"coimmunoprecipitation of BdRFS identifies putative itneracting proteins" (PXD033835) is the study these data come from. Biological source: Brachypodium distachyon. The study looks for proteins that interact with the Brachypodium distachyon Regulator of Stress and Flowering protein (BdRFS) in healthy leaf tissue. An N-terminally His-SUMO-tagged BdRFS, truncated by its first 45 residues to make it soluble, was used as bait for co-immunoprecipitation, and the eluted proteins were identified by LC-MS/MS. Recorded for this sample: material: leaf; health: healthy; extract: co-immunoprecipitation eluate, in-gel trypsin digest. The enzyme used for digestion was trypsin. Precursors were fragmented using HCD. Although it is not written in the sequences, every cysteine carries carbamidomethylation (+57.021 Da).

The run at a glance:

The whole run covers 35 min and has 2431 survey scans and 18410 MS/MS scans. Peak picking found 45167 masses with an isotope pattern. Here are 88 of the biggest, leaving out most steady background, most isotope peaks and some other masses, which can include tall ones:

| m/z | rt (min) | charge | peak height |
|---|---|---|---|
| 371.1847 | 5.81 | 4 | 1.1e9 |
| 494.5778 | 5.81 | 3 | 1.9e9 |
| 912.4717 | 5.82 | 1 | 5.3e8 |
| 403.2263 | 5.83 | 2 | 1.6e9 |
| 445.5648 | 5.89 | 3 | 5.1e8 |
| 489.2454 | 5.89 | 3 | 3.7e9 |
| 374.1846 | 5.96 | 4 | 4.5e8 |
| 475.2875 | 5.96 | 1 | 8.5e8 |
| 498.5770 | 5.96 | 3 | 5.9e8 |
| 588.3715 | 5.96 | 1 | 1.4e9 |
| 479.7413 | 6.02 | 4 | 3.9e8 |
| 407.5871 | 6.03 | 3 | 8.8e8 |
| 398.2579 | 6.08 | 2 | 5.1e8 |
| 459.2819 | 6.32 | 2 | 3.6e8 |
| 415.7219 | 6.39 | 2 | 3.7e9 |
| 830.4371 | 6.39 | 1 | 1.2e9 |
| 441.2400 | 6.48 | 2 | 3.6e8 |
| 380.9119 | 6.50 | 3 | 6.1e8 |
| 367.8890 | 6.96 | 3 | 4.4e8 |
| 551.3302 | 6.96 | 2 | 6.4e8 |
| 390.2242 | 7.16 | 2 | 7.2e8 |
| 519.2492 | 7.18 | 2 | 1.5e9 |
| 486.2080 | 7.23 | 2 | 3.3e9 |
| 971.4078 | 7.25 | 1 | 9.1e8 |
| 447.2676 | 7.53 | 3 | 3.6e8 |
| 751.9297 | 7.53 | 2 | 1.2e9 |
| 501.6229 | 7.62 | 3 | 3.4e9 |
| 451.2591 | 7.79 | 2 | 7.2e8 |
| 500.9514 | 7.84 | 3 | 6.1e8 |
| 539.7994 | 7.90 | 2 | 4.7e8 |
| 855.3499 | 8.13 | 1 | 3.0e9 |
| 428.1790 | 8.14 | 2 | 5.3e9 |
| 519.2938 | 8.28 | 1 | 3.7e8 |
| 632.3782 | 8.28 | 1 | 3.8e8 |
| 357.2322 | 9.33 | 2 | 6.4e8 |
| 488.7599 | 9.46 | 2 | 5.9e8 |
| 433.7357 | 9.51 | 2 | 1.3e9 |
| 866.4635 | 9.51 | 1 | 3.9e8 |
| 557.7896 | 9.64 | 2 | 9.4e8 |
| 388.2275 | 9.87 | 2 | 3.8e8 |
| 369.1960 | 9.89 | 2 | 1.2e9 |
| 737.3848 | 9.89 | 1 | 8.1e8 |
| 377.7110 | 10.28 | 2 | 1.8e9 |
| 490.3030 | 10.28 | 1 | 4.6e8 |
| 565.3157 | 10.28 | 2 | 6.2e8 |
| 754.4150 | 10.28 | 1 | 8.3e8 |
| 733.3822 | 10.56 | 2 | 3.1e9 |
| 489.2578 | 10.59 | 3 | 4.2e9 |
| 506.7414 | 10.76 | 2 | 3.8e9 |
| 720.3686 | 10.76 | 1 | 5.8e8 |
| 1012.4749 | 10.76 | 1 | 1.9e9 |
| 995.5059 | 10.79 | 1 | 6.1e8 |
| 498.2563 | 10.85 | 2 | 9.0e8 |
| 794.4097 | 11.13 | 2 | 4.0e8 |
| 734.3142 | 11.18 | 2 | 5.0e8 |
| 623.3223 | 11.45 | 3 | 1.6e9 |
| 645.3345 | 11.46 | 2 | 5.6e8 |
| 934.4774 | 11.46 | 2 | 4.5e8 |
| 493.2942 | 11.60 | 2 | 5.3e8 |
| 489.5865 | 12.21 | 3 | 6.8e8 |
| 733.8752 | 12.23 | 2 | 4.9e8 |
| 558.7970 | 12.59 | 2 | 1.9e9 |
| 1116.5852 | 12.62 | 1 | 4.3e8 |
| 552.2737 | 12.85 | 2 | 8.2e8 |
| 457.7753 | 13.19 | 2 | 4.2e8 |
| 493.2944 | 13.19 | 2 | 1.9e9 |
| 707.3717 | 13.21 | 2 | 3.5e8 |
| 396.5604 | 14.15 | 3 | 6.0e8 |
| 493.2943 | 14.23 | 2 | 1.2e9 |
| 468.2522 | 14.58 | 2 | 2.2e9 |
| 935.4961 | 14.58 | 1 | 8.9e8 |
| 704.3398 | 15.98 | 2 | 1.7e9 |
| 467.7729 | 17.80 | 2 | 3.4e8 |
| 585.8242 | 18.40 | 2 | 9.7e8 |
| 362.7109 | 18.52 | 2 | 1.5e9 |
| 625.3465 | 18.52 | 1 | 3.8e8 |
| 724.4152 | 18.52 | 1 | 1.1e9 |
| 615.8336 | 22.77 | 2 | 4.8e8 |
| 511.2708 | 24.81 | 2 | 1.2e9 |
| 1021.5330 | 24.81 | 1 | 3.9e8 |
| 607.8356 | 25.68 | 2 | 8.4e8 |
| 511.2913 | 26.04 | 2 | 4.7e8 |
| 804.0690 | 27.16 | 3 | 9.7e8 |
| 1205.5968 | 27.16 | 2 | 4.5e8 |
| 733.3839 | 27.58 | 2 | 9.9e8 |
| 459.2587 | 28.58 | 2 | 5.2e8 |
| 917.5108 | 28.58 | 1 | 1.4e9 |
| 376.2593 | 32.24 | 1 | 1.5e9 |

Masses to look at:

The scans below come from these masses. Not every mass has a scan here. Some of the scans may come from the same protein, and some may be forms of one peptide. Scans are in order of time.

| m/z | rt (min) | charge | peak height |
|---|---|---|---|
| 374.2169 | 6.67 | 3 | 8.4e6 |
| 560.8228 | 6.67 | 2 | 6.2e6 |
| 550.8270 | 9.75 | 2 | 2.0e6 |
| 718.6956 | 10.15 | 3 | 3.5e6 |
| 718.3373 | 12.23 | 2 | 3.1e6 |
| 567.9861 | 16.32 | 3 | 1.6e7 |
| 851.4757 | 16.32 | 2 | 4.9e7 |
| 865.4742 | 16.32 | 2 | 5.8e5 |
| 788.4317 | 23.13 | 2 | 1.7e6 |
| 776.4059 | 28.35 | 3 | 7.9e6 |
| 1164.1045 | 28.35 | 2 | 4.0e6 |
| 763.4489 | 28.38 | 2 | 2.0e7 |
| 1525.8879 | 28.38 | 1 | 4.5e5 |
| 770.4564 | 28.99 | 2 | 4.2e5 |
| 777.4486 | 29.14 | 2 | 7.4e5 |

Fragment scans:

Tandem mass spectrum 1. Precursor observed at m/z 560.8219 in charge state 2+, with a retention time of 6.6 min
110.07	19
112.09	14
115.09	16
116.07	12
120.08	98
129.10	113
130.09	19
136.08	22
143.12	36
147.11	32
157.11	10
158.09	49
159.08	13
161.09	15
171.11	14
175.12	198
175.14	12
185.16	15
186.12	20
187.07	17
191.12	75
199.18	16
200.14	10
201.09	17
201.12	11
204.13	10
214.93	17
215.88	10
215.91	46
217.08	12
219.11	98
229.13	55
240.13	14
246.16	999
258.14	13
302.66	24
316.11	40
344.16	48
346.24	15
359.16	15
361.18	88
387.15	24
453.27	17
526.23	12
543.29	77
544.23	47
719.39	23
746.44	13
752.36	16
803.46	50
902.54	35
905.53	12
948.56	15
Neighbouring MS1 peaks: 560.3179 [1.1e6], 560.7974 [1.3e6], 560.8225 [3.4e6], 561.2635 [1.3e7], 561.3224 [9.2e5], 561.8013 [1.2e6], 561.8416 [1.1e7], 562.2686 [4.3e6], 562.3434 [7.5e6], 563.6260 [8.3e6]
Assignments:
m/z 147.11: y1 +K
m/z 346.24: y3 +AK
m/z 746.44: y7
m/z 803.46: y8 +G
m/z 902.54: y9 +V
m/z 219.11: b2 +FA
m/z 129.10: y1-H2O
m/z 130.09: y1-NH3
m/z 191.12: a2
m/z 120.08: imm(F)
Top candidate: FAVGTEAVAKK - very strong, 99%
From: Phosphoglycerate kinase (LOC100831948, I1HI26)

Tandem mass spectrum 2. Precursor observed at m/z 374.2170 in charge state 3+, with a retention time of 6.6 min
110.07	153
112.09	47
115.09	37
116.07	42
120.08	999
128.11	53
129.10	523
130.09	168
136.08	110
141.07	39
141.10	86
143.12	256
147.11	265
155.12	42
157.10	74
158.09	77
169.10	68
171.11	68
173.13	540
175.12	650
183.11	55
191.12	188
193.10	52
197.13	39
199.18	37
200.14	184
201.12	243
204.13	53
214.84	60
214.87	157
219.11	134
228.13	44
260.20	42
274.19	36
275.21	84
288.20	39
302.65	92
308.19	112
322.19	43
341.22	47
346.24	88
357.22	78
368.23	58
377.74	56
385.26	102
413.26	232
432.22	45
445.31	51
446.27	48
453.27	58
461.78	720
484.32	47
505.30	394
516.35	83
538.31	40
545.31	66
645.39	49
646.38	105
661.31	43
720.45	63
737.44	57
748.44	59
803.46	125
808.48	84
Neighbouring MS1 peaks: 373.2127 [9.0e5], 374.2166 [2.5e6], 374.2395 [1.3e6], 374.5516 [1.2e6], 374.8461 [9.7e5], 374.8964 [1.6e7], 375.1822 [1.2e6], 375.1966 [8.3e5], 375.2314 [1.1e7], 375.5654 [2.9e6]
The same neutral mass as scan 1, at another charge and at about the same time. Shared peaks include that scan's b2, y1, y3 and y8.
Assignments:
m/z 147.11: y1 +K
m/z 275.21: y2 +K
m/z 346.24: y3 +A
m/z 445.31: y4 +V
m/z 516.35: y5 +A
m/z 645.39: y6 +E
m/z 803.46: y8 +GT
m/z 219.11: b2 +FA
m/z 129.10: y1-H2O
m/z 130.09: y1-NH3
m/z 191.12: a2
m/z 228.13: int(AVG)
m/z 120.08: imm(F)
Top candidate: FAVGTEAVAKK - very strong, 99%
From: Phosphoglycerate kinase (LOC100831948, I1HI26)

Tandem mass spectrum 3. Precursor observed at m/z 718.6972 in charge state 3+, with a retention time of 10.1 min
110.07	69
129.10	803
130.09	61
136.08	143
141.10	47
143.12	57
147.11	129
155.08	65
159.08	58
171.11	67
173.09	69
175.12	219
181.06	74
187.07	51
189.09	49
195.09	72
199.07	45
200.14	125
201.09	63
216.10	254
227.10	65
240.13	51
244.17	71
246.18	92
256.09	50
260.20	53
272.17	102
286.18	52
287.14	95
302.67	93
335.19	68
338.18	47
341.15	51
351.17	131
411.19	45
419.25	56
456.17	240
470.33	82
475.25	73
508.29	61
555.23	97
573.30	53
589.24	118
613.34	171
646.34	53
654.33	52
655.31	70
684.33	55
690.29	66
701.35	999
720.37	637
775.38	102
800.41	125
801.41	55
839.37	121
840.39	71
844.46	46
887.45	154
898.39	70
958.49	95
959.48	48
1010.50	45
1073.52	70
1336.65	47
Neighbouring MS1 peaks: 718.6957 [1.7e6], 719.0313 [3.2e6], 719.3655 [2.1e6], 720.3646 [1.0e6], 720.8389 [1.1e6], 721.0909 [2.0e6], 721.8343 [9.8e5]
Assignments:
m/z 147.11: y1 +K
m/z 246.18: y2 +V
m/z 475.25: y4 +ND
m/z 701.35: y6 +PE
m/z 351.17: y6²⁺
m/z 800.41: y7 +V
m/z 887.45: y8 +S
m/z 958.49: y9 +A
m/z 1073.52: y10 +D
m/z 171.11: b2 +VA
m/z 129.10: y1-H2O
m/z 130.09: y1-NH3
m/z 141.10: b3-H2O²⁺
m/z 1336.65: b16-H2O
m/z 143.12: a2
m/z 287.14: int(GTAG)
m/z 341.15: int(PEN)
m/z 456.17: int(PEND)
Top candidate: VAKPGVGTAGN[Deamidated]GADASVPENDVK - strong, 90%
From: RCC1-like domain-containing protein (LOC100838746, I1IXX2)

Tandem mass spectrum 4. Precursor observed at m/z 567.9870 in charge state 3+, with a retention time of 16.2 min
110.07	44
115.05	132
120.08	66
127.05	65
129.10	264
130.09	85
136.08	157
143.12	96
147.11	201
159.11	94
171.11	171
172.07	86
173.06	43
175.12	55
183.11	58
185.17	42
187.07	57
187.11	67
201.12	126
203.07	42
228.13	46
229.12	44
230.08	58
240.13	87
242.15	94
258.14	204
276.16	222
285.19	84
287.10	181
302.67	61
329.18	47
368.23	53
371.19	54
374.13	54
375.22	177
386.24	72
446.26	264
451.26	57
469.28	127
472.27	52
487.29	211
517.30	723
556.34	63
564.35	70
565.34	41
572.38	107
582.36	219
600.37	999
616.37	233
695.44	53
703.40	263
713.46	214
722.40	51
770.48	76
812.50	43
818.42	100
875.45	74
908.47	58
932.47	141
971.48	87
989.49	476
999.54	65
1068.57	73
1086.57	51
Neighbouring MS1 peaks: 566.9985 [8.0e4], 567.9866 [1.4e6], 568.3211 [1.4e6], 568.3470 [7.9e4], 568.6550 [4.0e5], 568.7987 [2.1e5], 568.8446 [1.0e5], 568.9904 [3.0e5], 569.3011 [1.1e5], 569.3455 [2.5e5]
Assignments:
m/z 147.11: y1 +K
m/z 276.16: y2 +E
m/z 375.22: y3 +V
m/z 446.26: y4 +A
m/z 517.30: y5 +A
m/z 616.37: y6 +V
m/z 703.40: y7 +S
m/z 818.42: y8 +D
m/z 875.45: y9 +G
m/z 932.47: y10 +G
m/z 989.49: y11 +G
m/z 285.19: b3 +KGV
m/z 386.24: b4 +T
m/z 487.29: b5 +T
m/z 600.37: b6 +I
m/z 713.46: b7 +I
m/z 770.48: b8 +G
m/z 999.54: b11 +GGD
m/z 129.10: y1-H2O
m/z 130.09: y1-NH3
m/z 258.14: y2-H2O
m/z 971.48: y11-H2O
m/z 368.23: b4-H2O
m/z 469.28: b5-H2O
m/z 582.36: b6-H2O
m/z 695.44: b7-H2O
m/z 1068.57: b12-H2O
m/z 572.38: a6
m/z 115.05: int(GG)
m/z 143.12: int(IG-CO)
m/z 159.11: int(SV-CO)
m/z 171.11: int(IG)
m/z 172.07: int(GGG)
m/z 173.06: int(GD)
m/z 183.11: int(VT-H2O)
m/z 187.11: int(SV)
m/z 201.12: int(VT)
m/z 203.07: int(DS)
m/z 228.13: int(IGG)
m/z 229.12: int(VE)
m/z 230.08: int(GGD)
m/z 242.15: int(VAA)
m/z 287.10: int(GGGD)
m/z 329.18: int(SVAA)
m/z 371.19: int(AAVE)
Top candidate: KGVTTIIGGGDSVAAVEK - very strong, 99%
From: Phosphoglycerate kinase (LOC100831948, I1HI26)

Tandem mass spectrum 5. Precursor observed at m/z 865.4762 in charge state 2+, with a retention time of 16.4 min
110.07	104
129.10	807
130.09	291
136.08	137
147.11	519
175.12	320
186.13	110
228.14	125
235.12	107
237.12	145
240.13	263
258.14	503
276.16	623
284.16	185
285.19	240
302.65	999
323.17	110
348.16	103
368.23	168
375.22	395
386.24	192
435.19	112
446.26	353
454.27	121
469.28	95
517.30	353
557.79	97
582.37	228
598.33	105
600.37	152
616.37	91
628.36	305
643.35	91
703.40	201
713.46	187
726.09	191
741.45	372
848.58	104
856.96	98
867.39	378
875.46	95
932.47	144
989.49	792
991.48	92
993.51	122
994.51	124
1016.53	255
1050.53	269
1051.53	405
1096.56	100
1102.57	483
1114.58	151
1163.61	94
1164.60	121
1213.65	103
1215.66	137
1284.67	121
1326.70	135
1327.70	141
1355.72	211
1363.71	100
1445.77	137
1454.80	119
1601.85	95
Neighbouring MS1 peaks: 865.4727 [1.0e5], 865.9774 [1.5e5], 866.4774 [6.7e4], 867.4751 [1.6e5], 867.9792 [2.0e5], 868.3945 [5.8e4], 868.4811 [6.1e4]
Against scan 4, the neutral mass is about 28.00 Da heavier. Shared peaks include that scan's y3, y4, y5, y6, y7, y9, y10 and y11. Shifted by that mass: scan 4's b6 to 628.36, b7 to 741.45.
Assignments:
m/z 147.11: y1 +K
m/z 276.16: y2 +E
m/z 375.22: y3 +V
m/z 446.26: y4 +A
m/z 517.30: y5 +A
m/z 616.37: y6 +V
m/z 703.40: y7 +S
m/z 875.46: y9 +GD
m/z 932.47: y10 +G
m/z 989.49: y11 +G
m/z 1102.57: y12 +I
m/z 1215.66: y13 +I
m/z 1445.77: y15 +TT[Formyl]
m/z 1601.85: y17 +GV
m/z 186.13: b2 +KG
m/z 285.19: b3 +V
m/z 386.24: b4 +T
m/z 628.36: b6 +T[Formyl]I
m/z 741.45: b7 +I
m/z 1114.58: b12
m/z 557.79: b12²⁺
m/z 1213.65: b13 +V
m/z 1284.67: b14 +A
m/z 1355.72: b15 +A
m/z 1454.80: b16 +V
m/z 129.10: y1-H2O
m/z 130.09: y1-NH3
m/z 258.14: y2-H2O
m/z 1326.70: y14-H2O
m/z 368.23: b4-H2O
m/z 1096.56: b12-H2O
m/z 598.33: b13-H2O²⁺
m/z 600.37: a6
m/z 713.46: a7
m/z 856.96: precursor-NH3²⁺
m/z 228.14: int(IGG)
m/z 1327.70: y14-H2O 13C
Top candidate: KGVTT[Formyl]IIGGGDSVAAVEK - moderate, 75%
From: Phosphoglycerate kinase (LOC100831948, I1HI26), if the peptide is right

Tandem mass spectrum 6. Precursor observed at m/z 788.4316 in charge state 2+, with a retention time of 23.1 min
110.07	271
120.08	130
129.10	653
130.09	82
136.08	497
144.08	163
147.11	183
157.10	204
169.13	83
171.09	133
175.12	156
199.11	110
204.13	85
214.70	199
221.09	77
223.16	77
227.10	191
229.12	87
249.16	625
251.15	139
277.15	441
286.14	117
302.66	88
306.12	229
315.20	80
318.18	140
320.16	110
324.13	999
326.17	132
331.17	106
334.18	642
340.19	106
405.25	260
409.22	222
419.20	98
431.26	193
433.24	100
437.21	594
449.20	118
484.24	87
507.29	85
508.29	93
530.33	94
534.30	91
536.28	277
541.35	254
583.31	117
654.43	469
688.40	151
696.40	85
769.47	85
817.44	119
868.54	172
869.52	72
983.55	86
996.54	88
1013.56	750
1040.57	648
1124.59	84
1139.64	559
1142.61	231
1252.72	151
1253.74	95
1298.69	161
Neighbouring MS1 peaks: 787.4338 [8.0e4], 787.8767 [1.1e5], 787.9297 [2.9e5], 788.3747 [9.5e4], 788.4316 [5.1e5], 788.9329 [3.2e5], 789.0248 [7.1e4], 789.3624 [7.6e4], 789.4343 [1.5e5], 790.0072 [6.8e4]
Assignments:
m/z 175.12: y1 +R
m/z 541.35: y5
m/z 654.43: y6 +I
m/z 983.55: y9 +DVD
m/z 1040.57: y10 +G
m/z 1139.64: y11 +V
m/z 1252.72: y12 +L
m/z 324.13: b3 +ADH
m/z 437.21: b4 +L
m/z 536.28: b5 +V
m/z 306.12: b3-H2O
m/z 419.20: b4-H2O
m/z 409.22: a4
m/z 508.29: a5
m/z 326.17: int(DIP)
m/z 110.07: imm(H)
Top candidate: ADHLVGDVDIPGVLR - very strong, 99%
From: Glycosyltransferase (LOC100826193, I1GZD7)
Likely co-fragmented peptide: LYGVEPVESAVLNGK (2+), giving y1 147.11, y2 204.13, b2 277.15, y3 318.18, b3 334.18, y4 431.26, b4 433.24, y5 530.33, y7 688.40, y8 817.44, y10 1013.56, y11 1142.61, y13 1298.69

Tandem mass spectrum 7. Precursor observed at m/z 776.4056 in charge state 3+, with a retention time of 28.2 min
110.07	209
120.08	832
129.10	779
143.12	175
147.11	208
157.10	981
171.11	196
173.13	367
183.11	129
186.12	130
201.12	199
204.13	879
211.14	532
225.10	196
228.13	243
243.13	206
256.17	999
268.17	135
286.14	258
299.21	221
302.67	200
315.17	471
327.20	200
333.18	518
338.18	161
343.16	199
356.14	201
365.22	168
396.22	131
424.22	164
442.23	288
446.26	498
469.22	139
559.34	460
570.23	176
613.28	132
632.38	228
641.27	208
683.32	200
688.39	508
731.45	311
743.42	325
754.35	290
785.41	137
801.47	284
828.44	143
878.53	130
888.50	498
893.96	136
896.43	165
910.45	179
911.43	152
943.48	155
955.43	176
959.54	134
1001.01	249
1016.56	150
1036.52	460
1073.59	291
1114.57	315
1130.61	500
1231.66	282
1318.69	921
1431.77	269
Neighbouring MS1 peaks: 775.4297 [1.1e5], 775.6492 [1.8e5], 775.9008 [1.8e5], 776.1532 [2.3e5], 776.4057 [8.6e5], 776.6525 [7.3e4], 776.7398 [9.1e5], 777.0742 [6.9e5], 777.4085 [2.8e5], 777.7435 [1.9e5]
Assignments:
m/z 147.11: y1 +K
m/z 204.13: y2 +G
m/z 333.18: y3 +E
m/z 446.26: y4 +L
m/z 559.34: y5 +L
m/z 688.39: y6 +E
m/z 801.47: y7 +L
m/z 888.50: y8 +S
m/z 959.54: y9 +A
m/z 1016.56: y10 +G
m/z 1073.59: y11 +G
m/z 1130.61: y12 +G
m/z 1231.66: y13 +T
m/z 1318.69: y14 +S
m/z 1431.77: y15 +I
m/z 828.44: y17²⁺ +SH
m/z 893.96: y18²⁺ +M
m/z 943.48: y19²⁺ +V
m/z 1001.01: y20²⁺ +D
m/z 1036.52: y21²⁺ +A
m/z 1114.57: y23²⁺ +GV
m/z 157.10: b2 +VG
m/z 256.17: b3 +V
m/z 327.20: b4 +A
m/z 442.23: b5 +D
m/z 896.43: b9
m/z 186.12: y2-H2O
m/z 315.17: y3-H2O
m/z 424.22: b5-H2O
m/z 129.10: a2
m/z 299.21: a4
m/z 143.12: int(VA-CO)
m/z 171.11: int(VA)
m/z 173.13: int(IS-CO)
m/z 183.11: int(IS-H2O)
m/z 201.12: int(IS)
m/z 225.10: int(SH)
m/z 228.13: int(GVA)
m/z 243.13: int(LE)
m/z 286.14: int(VAD)
m/z 338.18: int(SHI)
m/z 343.16: int(GVAD)
m/z 356.14: int(MSH)
m/z 469.22: int(MSHI)
m/z 110.07: imm(H)
Top candidate: VGVADVMSHISTGGGASLELLEGK - very strong, 99%
From: Phosphoglycerate kinase (LOC100831948, I1HI26)

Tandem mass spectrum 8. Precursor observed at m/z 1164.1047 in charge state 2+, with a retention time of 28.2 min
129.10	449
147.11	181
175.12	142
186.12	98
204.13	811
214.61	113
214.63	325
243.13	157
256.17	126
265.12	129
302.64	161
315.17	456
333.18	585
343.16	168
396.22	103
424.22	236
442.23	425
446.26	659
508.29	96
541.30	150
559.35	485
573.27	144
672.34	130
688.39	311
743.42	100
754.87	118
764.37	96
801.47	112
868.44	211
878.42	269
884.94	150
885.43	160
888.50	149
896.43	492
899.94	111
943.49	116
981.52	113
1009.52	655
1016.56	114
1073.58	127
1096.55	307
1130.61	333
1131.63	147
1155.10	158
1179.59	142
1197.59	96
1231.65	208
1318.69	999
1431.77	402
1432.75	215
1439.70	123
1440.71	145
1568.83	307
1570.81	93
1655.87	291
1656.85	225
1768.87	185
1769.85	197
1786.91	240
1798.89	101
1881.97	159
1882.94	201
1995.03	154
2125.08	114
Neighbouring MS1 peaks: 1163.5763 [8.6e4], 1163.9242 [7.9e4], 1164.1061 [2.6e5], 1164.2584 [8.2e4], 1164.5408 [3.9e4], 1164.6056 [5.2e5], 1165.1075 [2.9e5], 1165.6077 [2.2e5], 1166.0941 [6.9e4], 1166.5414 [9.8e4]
The same neutral mass as scan 7, at another charge and at about the same time. Recurring here: that scan's y8, y10, y11, y12, y13, y14, y15 and y19²⁺.
Assignments:
m/z 147.11: y1 +K
m/z 204.13: y2 +G
m/z 333.18: y3 +E
m/z 446.26: y4 +L
m/z 559.35: y5 +L
m/z 688.39: y6 +E
m/z 801.47: y7 +L
m/z 888.50: y8 +S
m/z 1016.56: y10 +GA
m/z 1073.58: y11 +G
m/z 1130.61: y12 +G
m/z 1231.65: y13 +T
m/z 1318.69: y14 +S
m/z 1431.77: y15 +I
m/z 1568.83: y16 +H
m/z 1655.87: y17 +S
m/z 1786.91: y18 +M
m/z 943.49: y19²⁺ +V
m/z 256.17: b3 +VGV
m/z 442.23: b5 +AD
m/z 541.30: b6 +V
m/z 672.34: b7 +M
m/z 896.43: b9 +SH
m/z 1009.52: b10 +I
m/z 1096.55: b11 +S
m/z 1197.59: b12 +T
m/z 1439.70: b16
m/z 1768.87: b19 +SLE
m/z 884.94: b19²⁺
m/z 1881.97: b20 +L
m/z 1995.03: b21 +L
m/z 186.12: y2-H2O
m/z 315.17: y3-H2O
m/z 1769.85: y18-NH3
m/z 885.43: y18-NH3²⁺
m/z 424.22: b5-H2O
m/z 878.42: b9-H2O
m/z 1179.59: b12-H2O
m/z 754.87: b17-H2O²⁺
m/z 129.10: a2
m/z 868.44: a9
m/z 981.52: a10
m/z 1155.10: precursor-H2O²⁺
m/z 243.13: int(LE)
m/z 343.16: int(GVAD)
m/z 1440.71: b16 13C
Top candidate: VGVADVMSHISTGGGASLELLEGK - very strong, 99%
From: Phosphoglycerate kinase (LOC100831948, I1HI26)

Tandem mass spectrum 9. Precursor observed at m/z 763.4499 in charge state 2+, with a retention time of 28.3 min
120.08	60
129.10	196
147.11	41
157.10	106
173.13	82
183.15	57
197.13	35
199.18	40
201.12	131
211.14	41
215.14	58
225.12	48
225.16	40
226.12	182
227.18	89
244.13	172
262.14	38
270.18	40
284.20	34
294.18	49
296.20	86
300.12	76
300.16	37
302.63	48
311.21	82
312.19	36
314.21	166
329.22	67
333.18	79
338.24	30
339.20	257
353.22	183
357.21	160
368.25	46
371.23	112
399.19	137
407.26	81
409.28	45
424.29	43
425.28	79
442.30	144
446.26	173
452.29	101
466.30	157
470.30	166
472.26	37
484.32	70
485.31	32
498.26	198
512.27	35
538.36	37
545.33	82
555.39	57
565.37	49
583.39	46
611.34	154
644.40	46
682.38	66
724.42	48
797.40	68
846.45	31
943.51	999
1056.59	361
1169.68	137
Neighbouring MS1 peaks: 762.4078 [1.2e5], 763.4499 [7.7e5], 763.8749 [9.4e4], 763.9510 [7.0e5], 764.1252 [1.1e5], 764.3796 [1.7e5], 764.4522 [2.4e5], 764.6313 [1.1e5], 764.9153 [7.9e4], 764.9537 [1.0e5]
Assignments:
m/z 147.11: y1 +K
m/z 262.14: y2 +D
m/z 333.18: y3 +A
m/z 446.26: y4 +I
m/z 545.33: y5 +V
m/z 644.40: y6 +V
m/z 846.45: y8 +SD
m/z 943.51: y9 +P
m/z 472.26: y9²⁺
m/z 1056.59: y10 +L
m/z 1169.68: y11 +L
m/z 157.10: b2 +GV
m/z 244.13: b3 +S
m/z 357.21: b4 +L
m/z 470.30: b5 +L
m/z 583.39: b6 +L
m/z 226.12: b3-H2O
m/z 339.20: b4-H2O
m/z 452.29: b5-H2O
m/z 565.37: b6-H2O
m/z 129.10: a2
m/z 329.22: a4
m/z 442.30: a5
m/z 555.39: a6
m/z 173.13: int(SL-CO)
m/z 183.15: int(LP-CO)
m/z 199.18: int(LL-CO)
m/z 201.12: int(SL)
m/z 211.14: int(LP)
m/z 227.18: int(LL)
m/z 284.20: int(VIA)
m/z 296.20: int(SLL-H2O)
m/z 300.12: int(PSD)
m/z 300.16: int(IAD)
m/z 314.21: int(SLL)
m/z 399.19: int(PSDV)
m/z 498.26: int(PSDVV)
m/z 611.34: int(PSDVVI)
Top candidate: GVSLLLPSDVVIADK - very strong, 99%
From: Phosphoglycerate kinase (LOC100831948, I1HI26)

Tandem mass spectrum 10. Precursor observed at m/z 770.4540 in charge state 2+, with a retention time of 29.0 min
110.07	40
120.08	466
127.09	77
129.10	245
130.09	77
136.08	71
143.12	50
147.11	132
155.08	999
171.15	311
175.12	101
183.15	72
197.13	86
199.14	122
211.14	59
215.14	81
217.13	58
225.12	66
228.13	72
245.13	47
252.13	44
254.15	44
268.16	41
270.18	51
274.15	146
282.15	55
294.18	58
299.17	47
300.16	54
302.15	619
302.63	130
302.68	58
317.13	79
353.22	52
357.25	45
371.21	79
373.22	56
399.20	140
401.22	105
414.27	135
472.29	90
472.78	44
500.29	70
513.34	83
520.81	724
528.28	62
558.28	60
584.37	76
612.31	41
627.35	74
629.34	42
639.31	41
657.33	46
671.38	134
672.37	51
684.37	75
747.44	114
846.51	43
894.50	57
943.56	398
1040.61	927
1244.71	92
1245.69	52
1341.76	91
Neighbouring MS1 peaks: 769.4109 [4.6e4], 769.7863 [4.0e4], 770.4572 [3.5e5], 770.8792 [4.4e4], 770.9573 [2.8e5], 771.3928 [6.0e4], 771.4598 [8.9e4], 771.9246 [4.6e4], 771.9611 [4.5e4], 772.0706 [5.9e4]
Assignments:
m/z 147.11: y1 +K
m/z 357.25: y3 +PL
m/z 414.27: y4 +G
m/z 513.34: y5 +V
m/z 584.37: y6 +A
m/z 747.44: y7 +Y
m/z 846.51: y8 +V
m/z 943.56: y9 +P
m/z 472.29: y9²⁺
m/z 1040.61: y10 +P
m/z 520.81: y10²⁺
m/z 1244.71: y12 +GF
m/z 1341.76: y13 +P
m/z 671.38: y13²⁺
m/z 199.14: b2 +VV
m/z 353.22: b4 +PG
m/z 500.29: b5 +F
m/z 129.10: y1-H2O
m/z 130.09: y1-NH3
m/z 171.15: a2
m/z 127.09: int(PG-CO)
m/z 155.08: int(PG)
m/z 183.15: int(PL-CO)
m/z 197.13: int(VP)
m/z 211.14: int(PL)
m/z 217.13: int(FP-CO)
m/z 228.13: int(AVG)
m/z 245.13: int(FP)
m/z 254.15: int(VPG)
m/z 268.16: int(GPL)
m/z 294.18: int(PPV)
m/z 302.15: int(PGF)
m/z 399.20: int(PGFP)
m/z 401.22: int(VPGF)
m/z 528.28: int(PPVYA)
m/z 627.35: int(PPVYAV)
m/z 120.08: imm(F)
m/z 136.08: imm(Y)
Top candidate: VVPGFPPVYAVGPLK - very strong, 99%
From: Glycosyltransferase (LOC100826193, I1GZD7)

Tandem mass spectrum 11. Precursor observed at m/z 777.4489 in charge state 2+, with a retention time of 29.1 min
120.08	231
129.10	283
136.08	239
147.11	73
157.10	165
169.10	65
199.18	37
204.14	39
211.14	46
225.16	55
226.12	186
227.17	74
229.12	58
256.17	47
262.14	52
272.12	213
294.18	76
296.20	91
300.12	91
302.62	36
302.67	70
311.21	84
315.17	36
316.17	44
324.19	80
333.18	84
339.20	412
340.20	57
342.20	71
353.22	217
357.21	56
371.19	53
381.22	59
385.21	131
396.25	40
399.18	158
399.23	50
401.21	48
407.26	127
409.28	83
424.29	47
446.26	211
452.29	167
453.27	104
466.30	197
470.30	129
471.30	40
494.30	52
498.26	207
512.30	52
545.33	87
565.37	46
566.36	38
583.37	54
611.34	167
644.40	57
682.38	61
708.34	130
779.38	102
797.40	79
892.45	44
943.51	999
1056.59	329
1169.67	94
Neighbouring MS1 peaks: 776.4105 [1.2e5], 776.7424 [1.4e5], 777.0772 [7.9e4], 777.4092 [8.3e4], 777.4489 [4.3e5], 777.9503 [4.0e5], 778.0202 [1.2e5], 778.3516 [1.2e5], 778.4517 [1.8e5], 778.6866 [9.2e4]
Against scan 9, the neutral mass is about 28.00 Da heavier. Recurring here: that scan's y2, y3, y4, y5, y6, y9, y10 and y11. Shifted by that mass: scan 9's b3 to 272.12, b4 to 385.21.
Assignments:
m/z 147.11: y1 +K
m/z 262.14: y2 +D
m/z 333.18: y3 +A
m/z 446.26: y4 +I
m/z 545.33: y5 +V
m/z 644.40: y6 +V
m/z 943.51: y9 +PSD
m/z 1056.59: y10 +L
m/z 1169.67: y11 +L
m/z 157.10: b2 +GV
m/z 272.12: b3 +S[Formyl]
m/z 385.21: b4 +L
m/z 315.17: y3-H2O
m/z 129.10: a2
m/z 357.21: a4
m/z 300.12: int(PSD)
m/z 324.19: int(S[Formyl]LL-H2O)
m/z 342.20: int(S[Formyl]LL)
m/z 611.34: int(PSDVVI)
Top candidate: GVS[Formyl]LLLPSDVVIADK - moderate, 70% / GVSLLLPS[Formyl]DVVIADK - very weak, 10%
These differ only in where the modification sits.
From: Phosphoglycerate kinase (LOC100831948, I1HI26), if the peptide is right

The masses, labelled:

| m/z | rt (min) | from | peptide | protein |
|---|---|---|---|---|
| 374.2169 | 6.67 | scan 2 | FAVGTEAVAKK | Phosphoglycerate kinase (I1HI26) |
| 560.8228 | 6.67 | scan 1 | FAVGTEAVAKK | Phosphoglycerate kinase (I1HI26) |
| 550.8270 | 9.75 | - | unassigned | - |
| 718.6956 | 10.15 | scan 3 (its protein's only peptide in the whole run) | VAKPGVGTAGN[Deamidated]GADASVPENDVK | RCC1-like domain-containing protein (I1IXX2) (rests on one peptide) |
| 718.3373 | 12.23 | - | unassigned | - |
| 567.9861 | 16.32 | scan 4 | KGVTTIIGGGDSVAAVEK | Phosphoglycerate kinase (I1HI26) |
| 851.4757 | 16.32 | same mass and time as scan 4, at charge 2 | KGVTTIIGGGDSVAAVEK | Phosphoglycerate kinase (I1HI26) |
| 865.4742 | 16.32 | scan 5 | KGVTT[Formyl]IIGGGDSVAAVEK (uncertain) | Phosphoglycerate kinase (I1HI26), if the peptide is right |
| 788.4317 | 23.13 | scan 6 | ADHLVGDVDIPGVLR | Glycosyltransferase (I1GZD7) |
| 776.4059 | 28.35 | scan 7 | VGVADVMSHISTGGGASLELLEGK | Phosphoglycerate kinase (I1HI26) |
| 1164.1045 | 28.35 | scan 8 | VGVADVMSHISTGGGASLELLEGK | Phosphoglycerate kinase (I1HI26) |
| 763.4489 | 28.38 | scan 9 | GVSLLLPSDVVIADK | Phosphoglycerate kinase (I1HI26) |
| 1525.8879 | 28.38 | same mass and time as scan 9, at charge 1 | GVSLLLPSDVVIADK | Phosphoglycerate kinase (I1HI26) |
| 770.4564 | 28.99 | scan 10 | VVPGFPPVYAVGPLK | Glycosyltransferase (I1GZD7) |
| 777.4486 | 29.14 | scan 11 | GVS[Formyl]LLLPSDVVIADK (uncertain) | Phosphoglycerate kinase (I1HI26), if the peptide is right |

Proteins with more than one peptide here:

- Scans 1, 2, 4, 7, 8 and 9: 4 peptides of Phosphoglycerate kinase (LOC100831948, I1HI26). These scans cover residues 335-349, 405-415 and 422-463 of its 482 residues. Scans 5 and 11 may belong here too.
- Scans 6 and 10: 2 peptides of Glycosyltransferase (LOC100826193, I1GZD7). These scans cover residues 176-190 and 245-259 of its 487 residues.